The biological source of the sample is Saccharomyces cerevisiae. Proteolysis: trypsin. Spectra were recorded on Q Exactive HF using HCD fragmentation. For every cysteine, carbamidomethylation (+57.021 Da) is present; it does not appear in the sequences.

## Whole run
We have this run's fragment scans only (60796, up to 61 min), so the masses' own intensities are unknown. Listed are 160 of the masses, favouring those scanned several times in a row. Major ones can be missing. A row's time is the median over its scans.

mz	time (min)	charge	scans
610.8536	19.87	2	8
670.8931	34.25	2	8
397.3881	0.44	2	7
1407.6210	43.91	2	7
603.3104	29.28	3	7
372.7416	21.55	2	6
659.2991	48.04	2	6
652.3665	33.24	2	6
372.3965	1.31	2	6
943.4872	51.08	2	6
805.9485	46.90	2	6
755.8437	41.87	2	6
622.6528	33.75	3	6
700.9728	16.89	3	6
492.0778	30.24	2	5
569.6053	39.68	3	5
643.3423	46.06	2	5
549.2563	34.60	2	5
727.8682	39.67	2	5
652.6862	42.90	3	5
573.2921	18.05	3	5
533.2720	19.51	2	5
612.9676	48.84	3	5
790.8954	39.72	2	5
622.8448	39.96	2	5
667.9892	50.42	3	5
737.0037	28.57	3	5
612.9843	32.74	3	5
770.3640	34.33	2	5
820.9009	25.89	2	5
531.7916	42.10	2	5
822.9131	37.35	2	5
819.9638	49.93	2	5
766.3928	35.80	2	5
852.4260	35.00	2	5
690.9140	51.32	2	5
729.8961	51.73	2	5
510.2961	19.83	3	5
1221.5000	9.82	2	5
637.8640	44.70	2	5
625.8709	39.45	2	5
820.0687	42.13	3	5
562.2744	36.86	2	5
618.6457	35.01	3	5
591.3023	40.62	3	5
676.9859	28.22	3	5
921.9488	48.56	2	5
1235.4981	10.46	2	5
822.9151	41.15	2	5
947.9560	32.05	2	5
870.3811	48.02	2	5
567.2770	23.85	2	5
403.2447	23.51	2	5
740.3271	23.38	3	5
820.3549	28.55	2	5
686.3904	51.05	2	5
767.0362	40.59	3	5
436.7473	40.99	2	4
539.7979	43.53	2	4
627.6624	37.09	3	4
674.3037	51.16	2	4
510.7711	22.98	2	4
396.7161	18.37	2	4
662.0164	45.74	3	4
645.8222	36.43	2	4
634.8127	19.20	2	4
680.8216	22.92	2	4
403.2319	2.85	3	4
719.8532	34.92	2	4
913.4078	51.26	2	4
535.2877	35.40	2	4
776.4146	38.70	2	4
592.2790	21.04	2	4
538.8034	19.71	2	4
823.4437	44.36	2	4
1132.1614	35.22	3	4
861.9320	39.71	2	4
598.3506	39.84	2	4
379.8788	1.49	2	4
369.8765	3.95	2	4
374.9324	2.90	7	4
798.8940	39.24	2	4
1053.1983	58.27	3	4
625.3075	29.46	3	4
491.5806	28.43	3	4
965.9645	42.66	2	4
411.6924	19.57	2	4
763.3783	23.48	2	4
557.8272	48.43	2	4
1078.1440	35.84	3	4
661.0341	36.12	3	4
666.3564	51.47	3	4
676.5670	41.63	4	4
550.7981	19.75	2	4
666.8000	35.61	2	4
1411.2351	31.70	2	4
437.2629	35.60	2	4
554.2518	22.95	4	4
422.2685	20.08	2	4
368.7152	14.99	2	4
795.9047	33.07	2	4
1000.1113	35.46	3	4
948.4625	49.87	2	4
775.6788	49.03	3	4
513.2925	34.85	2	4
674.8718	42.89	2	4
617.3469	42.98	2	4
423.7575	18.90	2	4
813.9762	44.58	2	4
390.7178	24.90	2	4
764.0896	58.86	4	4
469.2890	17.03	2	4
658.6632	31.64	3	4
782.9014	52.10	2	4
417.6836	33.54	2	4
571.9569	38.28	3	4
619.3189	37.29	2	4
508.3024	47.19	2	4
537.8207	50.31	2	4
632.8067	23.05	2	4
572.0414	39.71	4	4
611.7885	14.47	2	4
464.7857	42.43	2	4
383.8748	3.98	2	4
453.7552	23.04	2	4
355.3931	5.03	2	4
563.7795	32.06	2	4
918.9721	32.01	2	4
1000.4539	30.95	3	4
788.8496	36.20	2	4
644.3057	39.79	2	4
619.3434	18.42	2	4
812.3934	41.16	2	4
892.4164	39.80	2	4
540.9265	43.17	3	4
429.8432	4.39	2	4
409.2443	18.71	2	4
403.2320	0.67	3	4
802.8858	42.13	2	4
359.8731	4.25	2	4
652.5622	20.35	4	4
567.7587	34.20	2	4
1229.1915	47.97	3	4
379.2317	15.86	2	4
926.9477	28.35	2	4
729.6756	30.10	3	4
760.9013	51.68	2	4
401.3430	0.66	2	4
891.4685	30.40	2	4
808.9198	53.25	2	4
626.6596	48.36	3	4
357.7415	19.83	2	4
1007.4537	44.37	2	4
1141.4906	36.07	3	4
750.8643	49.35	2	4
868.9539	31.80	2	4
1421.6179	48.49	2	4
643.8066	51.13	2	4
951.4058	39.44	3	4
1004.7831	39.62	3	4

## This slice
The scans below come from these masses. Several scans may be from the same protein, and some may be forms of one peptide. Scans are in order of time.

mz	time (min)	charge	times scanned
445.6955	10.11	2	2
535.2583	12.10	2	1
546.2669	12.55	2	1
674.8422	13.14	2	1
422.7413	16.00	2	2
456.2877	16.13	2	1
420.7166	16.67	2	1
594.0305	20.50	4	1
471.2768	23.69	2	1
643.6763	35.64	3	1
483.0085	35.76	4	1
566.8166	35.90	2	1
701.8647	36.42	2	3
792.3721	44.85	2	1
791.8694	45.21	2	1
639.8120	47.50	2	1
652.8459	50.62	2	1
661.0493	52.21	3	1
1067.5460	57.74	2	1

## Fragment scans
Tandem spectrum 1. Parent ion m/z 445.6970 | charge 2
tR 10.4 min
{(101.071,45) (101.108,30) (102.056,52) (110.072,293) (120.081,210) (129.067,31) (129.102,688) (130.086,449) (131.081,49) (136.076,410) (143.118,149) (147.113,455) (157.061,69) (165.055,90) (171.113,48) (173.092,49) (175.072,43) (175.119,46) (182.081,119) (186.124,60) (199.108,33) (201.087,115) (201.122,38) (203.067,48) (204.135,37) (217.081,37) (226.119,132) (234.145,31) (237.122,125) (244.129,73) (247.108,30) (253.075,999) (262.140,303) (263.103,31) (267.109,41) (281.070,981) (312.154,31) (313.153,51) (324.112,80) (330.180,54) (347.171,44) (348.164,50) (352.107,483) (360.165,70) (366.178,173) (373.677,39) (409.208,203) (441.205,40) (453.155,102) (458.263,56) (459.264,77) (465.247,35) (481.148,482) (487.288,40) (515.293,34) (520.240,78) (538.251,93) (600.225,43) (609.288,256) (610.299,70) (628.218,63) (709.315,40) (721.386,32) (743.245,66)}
Peak annotations: 102.056 E immonium; 110.072 H immonium; 136.076 Y immonium; 182.081 y1; 201.122 a2; 348.164 b3-H2O; 366.178 b3; 465.247 b4; 709.315 b6
Peptide candidates:
- VEHVEDY (speculative)
Source protein: T-complex protein 1 subunit eta (CCT7, P42943), if the peptide is right

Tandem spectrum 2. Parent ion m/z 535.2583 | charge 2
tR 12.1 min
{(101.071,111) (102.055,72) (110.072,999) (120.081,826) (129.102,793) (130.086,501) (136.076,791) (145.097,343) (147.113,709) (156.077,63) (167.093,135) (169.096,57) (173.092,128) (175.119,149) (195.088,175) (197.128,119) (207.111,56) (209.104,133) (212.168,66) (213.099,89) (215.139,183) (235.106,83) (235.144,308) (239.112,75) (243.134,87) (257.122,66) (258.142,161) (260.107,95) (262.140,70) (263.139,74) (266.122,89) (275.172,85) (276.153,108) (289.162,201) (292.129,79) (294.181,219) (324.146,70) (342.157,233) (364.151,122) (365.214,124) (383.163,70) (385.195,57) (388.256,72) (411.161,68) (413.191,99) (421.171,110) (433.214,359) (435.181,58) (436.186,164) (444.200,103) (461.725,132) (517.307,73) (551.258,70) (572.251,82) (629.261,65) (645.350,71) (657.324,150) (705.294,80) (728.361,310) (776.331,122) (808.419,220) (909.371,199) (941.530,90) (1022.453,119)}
Peak annotations: 102.055 E immonium; 110.072 H immonium; 120.081 F immonium; 129.102 y1-H2O; 130.086 y1-NH3; 136.076 Y immonium; 147.113 y1; 167.093 internal-GH-CO; 195.088 internal-GH; 207.111 internal-AY-CO; 209.104 internal-HA; 235.106 internal-AY; 294.181 y2; 324.146 b3-H2O; 342.157 b3; 364.151 internal-AYE; 365.214 y3; 385.195 a4; 413.191 b4; 433.214 y7^2; 461.725 y8^2; 657.324 y5; 705.294 b6; 728.361 y6; 776.331 b7
Peptide candidates:
- FGHAYEAFK (firm)
Source protein: Eukaryotic translation initiation factor 2 subunit alpha (SUI2, P20459)

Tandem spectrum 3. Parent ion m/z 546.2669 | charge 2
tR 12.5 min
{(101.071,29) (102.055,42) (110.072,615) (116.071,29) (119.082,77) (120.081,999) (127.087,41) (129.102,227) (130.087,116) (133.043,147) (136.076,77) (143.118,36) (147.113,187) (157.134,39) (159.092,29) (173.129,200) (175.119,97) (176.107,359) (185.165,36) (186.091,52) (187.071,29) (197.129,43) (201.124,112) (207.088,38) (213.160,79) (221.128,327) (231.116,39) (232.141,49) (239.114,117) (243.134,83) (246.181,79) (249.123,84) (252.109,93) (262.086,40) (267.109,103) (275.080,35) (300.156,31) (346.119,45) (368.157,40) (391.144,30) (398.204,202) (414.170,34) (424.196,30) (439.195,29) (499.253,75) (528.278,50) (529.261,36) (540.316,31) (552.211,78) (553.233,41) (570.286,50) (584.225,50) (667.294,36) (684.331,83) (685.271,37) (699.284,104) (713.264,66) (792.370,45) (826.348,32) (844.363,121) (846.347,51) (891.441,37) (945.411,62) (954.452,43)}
Peak annotations: 110.072 H immonium; 120.081 F immonium; 129.102 y1-H2O; 130.087 y1-NH3; 147.113 y1; 246.181 y2; 252.109 b2; 540.316 y4; 552.211 b5; 699.284 b6; 846.347 b7; 945.411 b8; 954.452 y8
Peptide candidates:
- HNNADFFVK (firm)
Source protein: T-complex protein 1 subunit eta (CCT7, P42943)

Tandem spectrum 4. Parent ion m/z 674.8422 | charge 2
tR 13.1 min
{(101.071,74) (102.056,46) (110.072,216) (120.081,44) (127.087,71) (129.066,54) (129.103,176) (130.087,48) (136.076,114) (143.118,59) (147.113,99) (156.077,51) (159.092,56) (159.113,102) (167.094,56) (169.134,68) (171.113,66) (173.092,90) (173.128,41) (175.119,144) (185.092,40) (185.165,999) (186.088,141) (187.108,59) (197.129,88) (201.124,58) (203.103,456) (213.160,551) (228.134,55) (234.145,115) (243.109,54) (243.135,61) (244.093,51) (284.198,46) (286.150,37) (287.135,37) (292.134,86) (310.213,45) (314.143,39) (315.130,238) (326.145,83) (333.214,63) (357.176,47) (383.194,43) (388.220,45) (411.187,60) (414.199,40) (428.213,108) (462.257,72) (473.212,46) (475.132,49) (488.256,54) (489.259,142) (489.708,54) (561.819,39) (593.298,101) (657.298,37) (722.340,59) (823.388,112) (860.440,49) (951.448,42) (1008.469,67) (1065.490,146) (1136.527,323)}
Peak annotations: 101.071 internal-AG-CO; 102.056 E immonium; 129.066 internal-AG; 129.103 y1-H2O; 130.087 y1-NH3; 143.118 internal-VA-CO; 147.113 y1; 159.113 internal-VS-CO; 171.113 internal-VA; 173.092 internal-AT; 185.165 a2; 186.088 internal-AGG; 187.108 internal-VS; 213.160 b2; 228.134 internal-VAG; 234.145 y2; 243.109 internal-AGGG; 284.198 b3; 287.135 internal-GGAT; 333.214 y3; 462.257 y4; 593.298 y5; 722.340 y6; 823.388 y7; 951.448 y9; 1008.469 y10; 1065.490 y11; 1136.527 y12
Peptide candidates:
- IVAGGGATEMEVSK (firm)
Source protein: T-complex protein 1 subunit eta (CCT7, P42943)

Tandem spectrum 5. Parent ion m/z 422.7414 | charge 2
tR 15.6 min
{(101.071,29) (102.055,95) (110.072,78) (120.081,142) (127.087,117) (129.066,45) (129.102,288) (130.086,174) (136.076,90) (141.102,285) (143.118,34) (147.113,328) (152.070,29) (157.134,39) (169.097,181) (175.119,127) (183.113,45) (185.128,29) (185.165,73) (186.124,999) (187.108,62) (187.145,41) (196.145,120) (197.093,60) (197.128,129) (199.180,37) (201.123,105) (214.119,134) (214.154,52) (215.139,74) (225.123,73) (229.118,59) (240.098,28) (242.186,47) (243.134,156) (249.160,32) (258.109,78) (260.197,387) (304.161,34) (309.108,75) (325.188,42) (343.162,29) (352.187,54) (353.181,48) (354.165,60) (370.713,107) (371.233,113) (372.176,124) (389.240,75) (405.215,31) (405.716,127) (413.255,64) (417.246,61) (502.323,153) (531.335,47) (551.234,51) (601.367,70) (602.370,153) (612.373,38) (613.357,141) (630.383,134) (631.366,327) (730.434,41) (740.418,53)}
Peak annotations: 102.055 E immonium; 129.102 y1-H2O; 130.086 y1-NH3; 147.113 y1; 186.124 a2; 197.093 b2-NH3; 201.123 internal-VE-CO; 214.119 b2; 215.139 internal-EL-CO; 225.123 internal-EL-H2O; 229.118 internal-VE; 242.186 y2-H2O; 243.134 internal-EL; 260.197 y2; 343.162 b3; 354.165 internal-ELE-H2O; 371.233 y3-H2O; 372.176 internal-ELE; 389.240 y3; 502.323 y4; 613.357 y5-H2O; 631.366 y5; 730.434 y6
Peptide candidates:
- NVELELK (firm)
Source protein: T-complex protein 1 subunit eta (CCT7, P42943)

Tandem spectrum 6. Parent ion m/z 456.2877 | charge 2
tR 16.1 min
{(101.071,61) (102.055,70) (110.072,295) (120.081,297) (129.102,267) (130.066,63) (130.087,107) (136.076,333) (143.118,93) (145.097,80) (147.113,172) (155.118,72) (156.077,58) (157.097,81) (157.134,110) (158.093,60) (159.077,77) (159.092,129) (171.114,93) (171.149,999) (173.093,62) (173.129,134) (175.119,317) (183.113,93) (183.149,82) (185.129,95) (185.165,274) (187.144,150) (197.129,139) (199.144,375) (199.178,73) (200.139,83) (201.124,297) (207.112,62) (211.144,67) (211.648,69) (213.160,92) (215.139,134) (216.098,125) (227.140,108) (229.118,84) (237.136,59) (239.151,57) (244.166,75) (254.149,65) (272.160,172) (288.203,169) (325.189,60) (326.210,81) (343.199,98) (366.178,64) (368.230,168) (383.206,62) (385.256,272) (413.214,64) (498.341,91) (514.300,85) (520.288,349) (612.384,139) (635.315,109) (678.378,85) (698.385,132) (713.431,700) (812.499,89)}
Peak annotations: 158.093 y1-NH3; 171.149 a2; 175.119 y1; 199.144 b2; 288.203 y2; 325.189 internal-NLP; 368.230 y3-NH3; 385.256 y3; 498.341 y4; 612.384 y5; 713.431 y6; 812.499 y7
Peptide candidates:
- VVTNLPIR (firm)
Source protein: RNA-binding protein MRN1 (MRN1, Q08925)

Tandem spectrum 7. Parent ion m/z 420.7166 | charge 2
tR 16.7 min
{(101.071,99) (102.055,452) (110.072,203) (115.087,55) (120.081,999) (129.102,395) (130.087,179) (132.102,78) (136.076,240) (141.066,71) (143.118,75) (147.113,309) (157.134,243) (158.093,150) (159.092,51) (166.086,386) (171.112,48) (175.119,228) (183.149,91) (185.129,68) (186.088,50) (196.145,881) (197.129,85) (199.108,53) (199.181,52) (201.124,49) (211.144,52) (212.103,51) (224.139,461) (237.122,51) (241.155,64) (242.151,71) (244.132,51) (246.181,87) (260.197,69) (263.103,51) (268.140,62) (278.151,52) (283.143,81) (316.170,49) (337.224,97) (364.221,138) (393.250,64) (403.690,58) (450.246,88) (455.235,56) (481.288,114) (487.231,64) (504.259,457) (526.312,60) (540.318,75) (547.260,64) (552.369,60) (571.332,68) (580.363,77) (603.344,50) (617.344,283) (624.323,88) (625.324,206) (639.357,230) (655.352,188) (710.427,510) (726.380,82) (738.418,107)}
Against scan 3, this peptide measures about 251.10 Da lighter. Recurring here: scan 3's y1, y2 and y4.
Peak annotations: 120.081 F immonium; 129.102 y1-H2O; 130.087 y1-NH3; 147.113 y1; 158.093 a2; 186.088 b2; 246.181 y2; 393.250 y3; 540.318 y4; 655.352 y5; 726.380 y6
Peptide candidates:
- NADFFVK (good)
Source protein: T-complex protein 1 subunit eta (CCT7, P42943)

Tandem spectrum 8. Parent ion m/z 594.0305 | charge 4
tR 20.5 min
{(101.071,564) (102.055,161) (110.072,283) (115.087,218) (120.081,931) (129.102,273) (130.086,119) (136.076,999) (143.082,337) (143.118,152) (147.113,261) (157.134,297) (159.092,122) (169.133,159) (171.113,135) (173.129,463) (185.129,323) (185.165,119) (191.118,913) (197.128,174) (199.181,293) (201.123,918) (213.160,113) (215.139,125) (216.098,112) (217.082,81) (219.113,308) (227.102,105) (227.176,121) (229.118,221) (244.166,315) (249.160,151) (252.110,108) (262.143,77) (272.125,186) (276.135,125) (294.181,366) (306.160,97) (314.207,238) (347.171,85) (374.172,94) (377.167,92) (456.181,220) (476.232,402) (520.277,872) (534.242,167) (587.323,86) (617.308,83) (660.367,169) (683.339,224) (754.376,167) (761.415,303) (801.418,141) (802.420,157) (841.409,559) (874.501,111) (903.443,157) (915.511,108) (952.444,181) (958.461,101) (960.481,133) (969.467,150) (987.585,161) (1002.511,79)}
Peak annotations: no assignments
Peptide candidates: unidentified

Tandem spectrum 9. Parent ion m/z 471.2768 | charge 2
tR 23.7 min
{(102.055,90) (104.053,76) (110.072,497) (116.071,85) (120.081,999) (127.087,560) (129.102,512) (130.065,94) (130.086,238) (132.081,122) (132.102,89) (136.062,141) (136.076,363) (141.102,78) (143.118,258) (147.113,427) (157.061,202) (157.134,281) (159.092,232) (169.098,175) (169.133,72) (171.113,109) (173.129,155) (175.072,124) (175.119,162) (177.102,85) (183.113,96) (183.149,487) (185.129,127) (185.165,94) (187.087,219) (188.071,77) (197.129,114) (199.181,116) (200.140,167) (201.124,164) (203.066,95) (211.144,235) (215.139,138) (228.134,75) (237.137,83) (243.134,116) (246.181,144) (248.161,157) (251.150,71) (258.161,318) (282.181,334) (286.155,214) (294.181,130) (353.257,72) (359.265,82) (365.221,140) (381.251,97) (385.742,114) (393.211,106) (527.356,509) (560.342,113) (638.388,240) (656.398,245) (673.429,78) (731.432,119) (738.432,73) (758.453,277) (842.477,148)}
Peak annotations: 102.055 E immonium; 129.102 y1-H2O; 130.086 y1-NH3; 147.113 y1; 159.092 W immonium; 246.181 y2; 258.161 a2; 282.181 internal-PAL; 286.155 b2; 359.265 y3; 381.251 internal-PALV; 527.356 y5; 638.388 y6-H2O; 656.398 y6; 842.477 y7
Peptide candidates:
- VWEPALVK (firm)
Source protein: T-complex protein 1 subunit eta (CCT7, P42943)

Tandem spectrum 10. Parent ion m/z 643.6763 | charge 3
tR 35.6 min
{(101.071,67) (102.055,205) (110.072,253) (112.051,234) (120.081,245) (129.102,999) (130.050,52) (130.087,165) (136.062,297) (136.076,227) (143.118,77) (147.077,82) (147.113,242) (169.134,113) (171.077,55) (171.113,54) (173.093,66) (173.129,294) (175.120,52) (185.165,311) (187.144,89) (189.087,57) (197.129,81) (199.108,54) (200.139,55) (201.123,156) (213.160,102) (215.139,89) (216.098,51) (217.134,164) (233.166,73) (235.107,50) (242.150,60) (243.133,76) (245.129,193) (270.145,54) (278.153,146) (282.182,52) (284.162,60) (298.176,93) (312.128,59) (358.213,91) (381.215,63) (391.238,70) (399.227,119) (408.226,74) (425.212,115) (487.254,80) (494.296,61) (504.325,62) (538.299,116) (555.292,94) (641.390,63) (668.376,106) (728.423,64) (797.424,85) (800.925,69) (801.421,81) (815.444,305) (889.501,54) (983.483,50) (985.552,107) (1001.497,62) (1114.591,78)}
Peak annotations: 102.055 a1; 110.072 H immonium; 120.081 F immonium; 129.102 y1-H2O; 130.087 y1-NH3; 147.113 y1; 173.093 a2; 278.153 y2; 358.213 internal-PFL; 391.238 y3; 399.227 y7-H2O^2; 408.226 b7^2; 487.254 internal-PFLE; 504.325 y4; 555.292 b5-H2O; 641.390 y5; 668.376 b6-H2O; 728.423 y6; 797.424 b7-H2O; 800.925 y14^2; 801.421 y14^2 M+1; 815.444 b7; 983.483 b9-H2O; 985.552 y9; 1001.497 b9; 1114.591 b10
Peptide candidates:
- EAKPFLEEGISSHLIMK (firm)
Source protein: T-complex protein 1 subunit eta (CCT7, P42943)

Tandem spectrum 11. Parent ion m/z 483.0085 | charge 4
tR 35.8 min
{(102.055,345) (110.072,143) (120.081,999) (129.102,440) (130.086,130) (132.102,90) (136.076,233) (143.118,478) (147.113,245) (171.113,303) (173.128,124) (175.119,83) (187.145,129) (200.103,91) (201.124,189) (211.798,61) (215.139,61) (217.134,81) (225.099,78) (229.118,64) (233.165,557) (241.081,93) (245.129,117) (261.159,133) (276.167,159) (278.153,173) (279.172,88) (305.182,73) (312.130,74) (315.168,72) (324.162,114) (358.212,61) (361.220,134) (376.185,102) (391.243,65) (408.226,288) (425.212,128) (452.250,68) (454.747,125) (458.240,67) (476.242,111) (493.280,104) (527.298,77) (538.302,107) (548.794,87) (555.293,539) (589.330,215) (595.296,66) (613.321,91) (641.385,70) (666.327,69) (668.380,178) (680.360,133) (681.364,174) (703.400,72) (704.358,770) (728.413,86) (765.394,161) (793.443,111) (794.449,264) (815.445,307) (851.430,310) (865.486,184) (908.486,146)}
Same neutral mass as scan 10, at another charge and at about the same time. Shared peaks include scan 10's b7, b7^2, y1, y2, y3, y5 and y6.
Peak annotations: 102.055 a1; 110.072 H immonium; 120.081 F immonium; 129.102 y1-H2O; 130.086 y1-NH3; 143.118 internal-GI-CO; 147.113 y1; 171.113 internal-GI; 173.128 internal-IS-CO; 201.124 internal-IS; 217.134 internal-PF-CO; 225.099 internal-SH; 233.165 internal-FL-CO; 245.129 internal-PF; 261.159 internal-FL; 278.153 y2; 312.130 internal-SSH; 358.212 internal-PFL; 391.243 y3; 408.226 b7^2; 493.280 y9^2; 548.794 b10-H2O^2; 555.293 b5-H2O; 613.321 y11-H2O^2; 641.385 y5; 668.380 b6-H2O; 704.358 b13-H2O^2; 728.413 y6; 815.445 b7
Peptide candidates:
- EAKPFLEEGISSHLIMK (good)
Source protein: T-complex protein 1 subunit eta (CCT7, P42943)

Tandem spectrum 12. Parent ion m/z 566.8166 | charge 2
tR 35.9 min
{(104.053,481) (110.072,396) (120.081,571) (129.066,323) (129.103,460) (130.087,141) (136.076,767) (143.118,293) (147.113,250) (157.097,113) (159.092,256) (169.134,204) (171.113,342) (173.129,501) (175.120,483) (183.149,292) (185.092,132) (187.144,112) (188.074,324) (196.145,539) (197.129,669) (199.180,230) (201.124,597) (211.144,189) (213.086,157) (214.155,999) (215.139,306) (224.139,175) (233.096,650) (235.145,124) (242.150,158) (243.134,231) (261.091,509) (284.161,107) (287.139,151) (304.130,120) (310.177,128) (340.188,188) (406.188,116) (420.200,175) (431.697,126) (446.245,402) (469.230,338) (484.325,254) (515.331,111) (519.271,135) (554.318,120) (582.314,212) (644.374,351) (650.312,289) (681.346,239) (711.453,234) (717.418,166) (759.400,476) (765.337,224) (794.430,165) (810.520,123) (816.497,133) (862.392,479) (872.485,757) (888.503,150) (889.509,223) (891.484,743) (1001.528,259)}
Peak annotations: 129.103 y1-H2O; 130.087 y1-NH3; 136.076 Y immonium; 147.113 y1; 214.155 a2; 224.139 b2-H2O; 242.150 b2; 310.177 y2; 340.188 internal-PLE; 446.245 y7^2; 469.230 internal-PLEE; 582.314 internal-PLEEL; 681.346 y5; 794.430 y6; 891.484 y7
Peptide candidates:
- QIPLEELYK (firm)
Source protein: Eukaryotic translation initiation factor 2 subunit alpha (SUI2, P20459)

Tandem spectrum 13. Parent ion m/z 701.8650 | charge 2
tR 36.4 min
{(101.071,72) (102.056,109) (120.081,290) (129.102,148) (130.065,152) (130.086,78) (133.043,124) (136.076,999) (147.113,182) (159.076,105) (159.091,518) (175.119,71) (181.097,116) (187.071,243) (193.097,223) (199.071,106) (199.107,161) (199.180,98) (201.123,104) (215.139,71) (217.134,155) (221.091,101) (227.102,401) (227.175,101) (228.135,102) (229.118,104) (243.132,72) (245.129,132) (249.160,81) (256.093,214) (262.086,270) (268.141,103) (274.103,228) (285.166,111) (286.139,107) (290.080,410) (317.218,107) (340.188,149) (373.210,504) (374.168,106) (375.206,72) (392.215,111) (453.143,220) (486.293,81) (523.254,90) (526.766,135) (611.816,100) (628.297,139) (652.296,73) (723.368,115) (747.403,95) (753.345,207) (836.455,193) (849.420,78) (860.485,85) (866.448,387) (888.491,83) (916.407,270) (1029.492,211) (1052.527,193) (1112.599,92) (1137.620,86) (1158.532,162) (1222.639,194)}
Peak annotations: 101.071 Q immonium; 102.056 E immonium; 120.081 F immonium; 129.102 y1-H2O; 130.086 y1-NH3; 147.113 y1; 159.076 a2; 187.071 b2; 286.139 b3; 373.210 y3; 486.293 y4; 747.403 y6; 753.345 b7-NH3; 860.485 y7
Peptide candidates:
- GEVEQINFLPEK (firm)
Source protein: RNA-binding protein MRN1 (MRN1, Q08925)

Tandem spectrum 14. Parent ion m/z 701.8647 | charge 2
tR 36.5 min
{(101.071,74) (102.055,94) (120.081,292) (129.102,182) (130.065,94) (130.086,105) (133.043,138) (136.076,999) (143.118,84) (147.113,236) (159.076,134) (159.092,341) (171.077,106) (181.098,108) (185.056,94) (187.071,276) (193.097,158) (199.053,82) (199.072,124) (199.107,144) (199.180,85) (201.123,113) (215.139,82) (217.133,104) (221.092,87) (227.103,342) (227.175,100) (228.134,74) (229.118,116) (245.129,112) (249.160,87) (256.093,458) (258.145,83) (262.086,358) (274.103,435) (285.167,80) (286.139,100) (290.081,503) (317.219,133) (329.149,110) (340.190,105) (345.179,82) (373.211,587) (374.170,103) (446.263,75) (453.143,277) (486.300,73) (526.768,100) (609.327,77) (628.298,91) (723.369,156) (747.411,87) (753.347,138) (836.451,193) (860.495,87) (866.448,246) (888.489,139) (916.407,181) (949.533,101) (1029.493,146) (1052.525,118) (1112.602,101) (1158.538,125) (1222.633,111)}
The same precursor as scan 13 and at about the same time. Shared peaks include scan 13's b2, b3, y1, y3, y4, y6 and y7.
Peak annotations: 101.071 Q immonium; 102.055 E immonium; 120.081 F immonium; 129.102 y1-H2O; 130.086 y1-NH3; 147.113 y1; 159.076 a2; 187.071 b2; 258.145 a3; 286.139 b3; 340.190 internal-LPE; 373.211 y3; 486.300 y4; 747.411 y6; 753.347 b7-NH3; 860.495 y7
Peptide candidates:
- GEVEQINFLPEK (firm)
Source protein: RNA-binding protein MRN1 (MRN1, Q08925)

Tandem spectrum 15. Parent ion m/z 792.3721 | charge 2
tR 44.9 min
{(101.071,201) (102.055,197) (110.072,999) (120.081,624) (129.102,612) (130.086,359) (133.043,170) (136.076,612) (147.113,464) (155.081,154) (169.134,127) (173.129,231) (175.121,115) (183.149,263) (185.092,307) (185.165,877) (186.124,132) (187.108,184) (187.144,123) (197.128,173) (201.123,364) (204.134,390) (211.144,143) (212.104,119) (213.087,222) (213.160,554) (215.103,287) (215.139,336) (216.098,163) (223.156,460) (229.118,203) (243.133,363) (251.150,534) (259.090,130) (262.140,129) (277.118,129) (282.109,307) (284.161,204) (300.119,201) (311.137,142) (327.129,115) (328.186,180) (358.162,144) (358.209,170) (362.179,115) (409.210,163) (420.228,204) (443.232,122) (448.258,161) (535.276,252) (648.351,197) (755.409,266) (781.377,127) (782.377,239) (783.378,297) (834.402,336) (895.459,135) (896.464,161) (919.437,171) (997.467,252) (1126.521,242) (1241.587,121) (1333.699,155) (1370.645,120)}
Peak annotations: 102.055 E immonium; 129.102 y1-H2O; 130.086 y1-NH3; 133.043 C(cam) immonium; 136.076 Y immonium; 147.113 y1; 187.108 a2; 215.103 b2; 328.186 b3; 420.228 y3; 834.402 y7; 997.467 y8
Peptide candidates:
- VDLEEYGEIDCIK via the M+1 peak (firm)
Source protein: RNA-binding protein MRN1 (MRN1, Q08925)

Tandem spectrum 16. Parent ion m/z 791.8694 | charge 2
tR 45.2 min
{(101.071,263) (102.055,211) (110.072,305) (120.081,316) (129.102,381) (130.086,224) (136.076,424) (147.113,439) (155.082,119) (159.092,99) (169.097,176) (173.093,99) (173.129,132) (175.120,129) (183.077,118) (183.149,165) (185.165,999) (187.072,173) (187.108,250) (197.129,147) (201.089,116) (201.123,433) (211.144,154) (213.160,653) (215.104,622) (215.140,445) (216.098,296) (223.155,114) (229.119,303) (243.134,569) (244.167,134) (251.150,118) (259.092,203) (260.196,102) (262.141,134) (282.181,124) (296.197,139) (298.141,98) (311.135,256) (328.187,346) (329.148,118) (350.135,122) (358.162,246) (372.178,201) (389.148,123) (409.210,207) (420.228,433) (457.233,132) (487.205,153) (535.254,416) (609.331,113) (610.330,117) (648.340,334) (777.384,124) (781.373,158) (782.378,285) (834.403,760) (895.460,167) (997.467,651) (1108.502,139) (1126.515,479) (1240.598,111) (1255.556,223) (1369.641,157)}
Peak annotations: 102.055 E immonium; 129.102 y1-H2O; 130.086 y1-NH3; 136.076 Y immonium; 147.113 y1; 187.108 a2; 215.104 b2; 260.196 y2; 328.187 b3; 350.135 internal-EYG; 358.162 internal-DLE; 372.178 internal-LEE; 389.148 internal-IDC; 420.228 y3; 457.233 b4; 487.205 internal-DLEE; 535.254 y4; 648.340 y5; 777.384 y6; 834.403 y7; 997.467 y8; 1108.502 y9-H2O; 1126.515 y9; 1255.556 y10
Peptide candidates:
- VDLEEYGEIDCIK (firm)
Source protein: RNA-binding protein MRN1 (MRN1, Q08925)

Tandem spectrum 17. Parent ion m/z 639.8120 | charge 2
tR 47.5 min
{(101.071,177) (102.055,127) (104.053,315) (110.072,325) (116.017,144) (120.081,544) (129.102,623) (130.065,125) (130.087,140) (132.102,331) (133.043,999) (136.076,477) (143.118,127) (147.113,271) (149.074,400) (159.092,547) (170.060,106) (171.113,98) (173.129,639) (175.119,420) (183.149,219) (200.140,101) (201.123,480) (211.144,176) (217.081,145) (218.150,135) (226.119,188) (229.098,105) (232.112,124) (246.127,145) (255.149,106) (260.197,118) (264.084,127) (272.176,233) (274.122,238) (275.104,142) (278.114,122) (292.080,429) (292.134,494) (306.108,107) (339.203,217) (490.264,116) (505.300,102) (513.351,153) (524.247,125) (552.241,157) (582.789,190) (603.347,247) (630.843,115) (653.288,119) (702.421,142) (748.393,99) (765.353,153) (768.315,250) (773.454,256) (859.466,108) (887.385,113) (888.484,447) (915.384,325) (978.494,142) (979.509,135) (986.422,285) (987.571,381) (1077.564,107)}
Peak annotations: 104.053 M immonium; 133.043 C(cam) immonium; 175.119 y1; 264.084 a2; 292.080 b2; 490.264 y4; 603.347 y5; 702.421 y6; 773.454 y7; 888.484 y8
Peptide candidates:
- MCVDAVLSLDR (firm)
Source protein: T-complex protein 1 subunit eta (CCT7, P42943)

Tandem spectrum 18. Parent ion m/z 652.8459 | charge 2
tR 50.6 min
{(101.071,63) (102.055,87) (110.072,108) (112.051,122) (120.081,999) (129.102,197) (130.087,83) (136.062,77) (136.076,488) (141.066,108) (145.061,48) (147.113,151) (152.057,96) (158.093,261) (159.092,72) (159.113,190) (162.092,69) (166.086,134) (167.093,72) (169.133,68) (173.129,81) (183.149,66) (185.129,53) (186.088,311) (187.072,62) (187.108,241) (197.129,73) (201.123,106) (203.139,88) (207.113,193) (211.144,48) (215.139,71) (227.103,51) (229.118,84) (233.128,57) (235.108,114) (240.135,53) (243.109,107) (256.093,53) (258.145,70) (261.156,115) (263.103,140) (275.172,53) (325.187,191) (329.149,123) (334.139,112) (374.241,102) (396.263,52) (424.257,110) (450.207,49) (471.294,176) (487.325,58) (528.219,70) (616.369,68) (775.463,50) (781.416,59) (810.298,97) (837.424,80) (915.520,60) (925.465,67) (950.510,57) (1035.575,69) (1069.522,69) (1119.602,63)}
Peak annotations: 102.055 E immonium; 120.081 F immonium; 129.102 y1-H2O; 130.087 y1-NH3; 147.113 y1; 158.093 a2; 186.088 b2; 243.109 b3; 261.156 y2; 334.139 internal-FDA; 374.241 y3; 487.325 y4; 616.369 y5; 915.520 y8; 1119.602 y10
Peptide candidates:
- NAGFDAIEILNK (firm)
Source protein: T-complex protein 1 subunit eta (CCT7, P42943)

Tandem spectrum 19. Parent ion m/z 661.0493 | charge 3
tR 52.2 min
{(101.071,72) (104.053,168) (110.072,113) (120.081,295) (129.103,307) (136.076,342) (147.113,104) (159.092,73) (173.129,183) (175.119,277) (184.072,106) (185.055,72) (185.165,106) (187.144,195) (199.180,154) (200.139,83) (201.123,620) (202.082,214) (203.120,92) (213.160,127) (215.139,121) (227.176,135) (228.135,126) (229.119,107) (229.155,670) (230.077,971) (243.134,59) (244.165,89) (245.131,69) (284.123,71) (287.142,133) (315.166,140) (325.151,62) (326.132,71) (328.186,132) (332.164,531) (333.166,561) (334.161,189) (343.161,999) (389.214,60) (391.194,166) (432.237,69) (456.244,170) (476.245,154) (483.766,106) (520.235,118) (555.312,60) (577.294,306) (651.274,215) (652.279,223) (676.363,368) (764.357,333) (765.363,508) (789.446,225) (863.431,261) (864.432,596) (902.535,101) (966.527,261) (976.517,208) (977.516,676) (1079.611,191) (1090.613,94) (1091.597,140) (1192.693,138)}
Peak annotations: 101.071 Q immonium; 129.103 y1-H2O; 147.113 y1; 389.214 y3; 476.245 y4; 483.766 b10^2; 577.294 y5; 676.363 y6; 789.446 y7; 902.535 y8; 966.527 b10; 1079.611 b11; 1192.693 b12
Peptide candidates:
- KPTLGPLGSDILIVTSNQK (good)
Source protein: T-complex protein 1 subunit eta (CCT7, P42943)

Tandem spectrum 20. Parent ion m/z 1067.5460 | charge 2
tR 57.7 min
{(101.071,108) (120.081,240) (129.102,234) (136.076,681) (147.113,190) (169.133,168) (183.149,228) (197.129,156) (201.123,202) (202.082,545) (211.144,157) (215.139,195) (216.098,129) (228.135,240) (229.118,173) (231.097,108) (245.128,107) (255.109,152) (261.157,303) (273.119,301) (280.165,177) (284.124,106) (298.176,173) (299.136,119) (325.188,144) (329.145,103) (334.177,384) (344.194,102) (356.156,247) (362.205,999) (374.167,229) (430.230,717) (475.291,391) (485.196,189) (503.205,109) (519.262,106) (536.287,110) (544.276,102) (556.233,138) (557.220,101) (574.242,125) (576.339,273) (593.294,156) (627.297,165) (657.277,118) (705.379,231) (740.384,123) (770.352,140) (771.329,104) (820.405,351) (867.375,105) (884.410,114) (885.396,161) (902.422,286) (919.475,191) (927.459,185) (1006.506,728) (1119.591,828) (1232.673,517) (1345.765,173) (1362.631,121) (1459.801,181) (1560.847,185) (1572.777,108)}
Peak annotations: 129.102 y1-H2O; 147.113 y1; 197.129 internal-TI-H2O; 201.123 internal-LS; 202.082 b2; 215.139 internal-TI; 216.098 internal-TN; 228.135 internal-NL; 231.097 internal-TE; 255.109 b3-H2O; 261.157 y2; 273.119 b3; 344.194 y3-H2O; 356.156 b4-H2O; 362.205 y3; 374.167 b4; 430.230 internal-TITN; 475.291 y4; 485.196 b5-H2O; 503.205 b5; 556.233 b6-H2O; 557.220 b6-NH3; 574.242 b6; 576.339 y5; 705.379 y6; 771.329 b8-H2O; 820.405 y7; 884.410 b9-H2O; 885.396 b9-NH3; 902.422 b9; 919.475 y8; 1006.506 y9; 1119.591 y10; 1232.673 y11; 1345.765 y12; 1459.801 y13; 1560.847 y14
Peptide candidates:
- NSATEATNLILSVDETITNK (firm)
Source protein: T-complex protein 1 subunit eta (CCT7, P42943)

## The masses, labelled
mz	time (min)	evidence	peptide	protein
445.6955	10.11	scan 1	VEHVEDY (only a guess)	CCT7, if the peptide is right
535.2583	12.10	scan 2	FGHAYEAFK	SUI2
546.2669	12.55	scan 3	HNNADFFVK	CCT7
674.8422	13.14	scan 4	IVAGGGATEMEVSK	CCT7
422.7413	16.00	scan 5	NVELELK	CCT7
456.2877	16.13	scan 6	VVTNLPIR	MRN1
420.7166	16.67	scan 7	NADFFVK	CCT7
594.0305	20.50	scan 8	not assigned	-
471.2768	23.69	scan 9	VWEPALVK	CCT7
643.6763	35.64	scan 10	EAKPFLEEGISSHLIMK	CCT7
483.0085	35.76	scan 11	EAKPFLEEGISSHLIMK	CCT7
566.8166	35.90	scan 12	QIPLEELYK	SUI2
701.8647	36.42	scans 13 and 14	GEVEQINFLPEK	MRN1
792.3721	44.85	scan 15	VDLEEYGEIDCIK via the M+1 peak	MRN1
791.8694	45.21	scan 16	VDLEEYGEIDCIK	MRN1
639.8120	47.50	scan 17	MCVDAVLSLDR	CCT7
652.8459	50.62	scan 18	NAGFDAIEILNK	CCT7
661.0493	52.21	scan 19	KPTLGPLGSDILIVTSNQK	CCT7
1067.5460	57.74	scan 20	NSATEATNLILSVDETITNK	CCT7

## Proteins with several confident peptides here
- Scans 2 and 12: 2 peptides of Eukaryotic translation initiation factor 2 subunit alpha (SUI2, P20459). These scans cover residues 120-128 and 138-146 of its 304 residues.
- Scans 3, 4, 5, 7, 9, 10, 11, 17, 18, 19 and 20: 10 peptides of T-complex protein 1 subunit eta (CCT7, P42943). These scans cover residues 41-59, 111-127, 172-191, 245-251, 409-422, 456-467, 496-503 and 508-527 of its 550 residues. Scan 1 may belong here too.
- Scans 6, 13, 14, 15 and 16: 3 peptides of RNA-binding protein MRN1 (MRN1, Q08925). These scans cover residues 315-327, 348-355 and 555-566 of its 612 residues.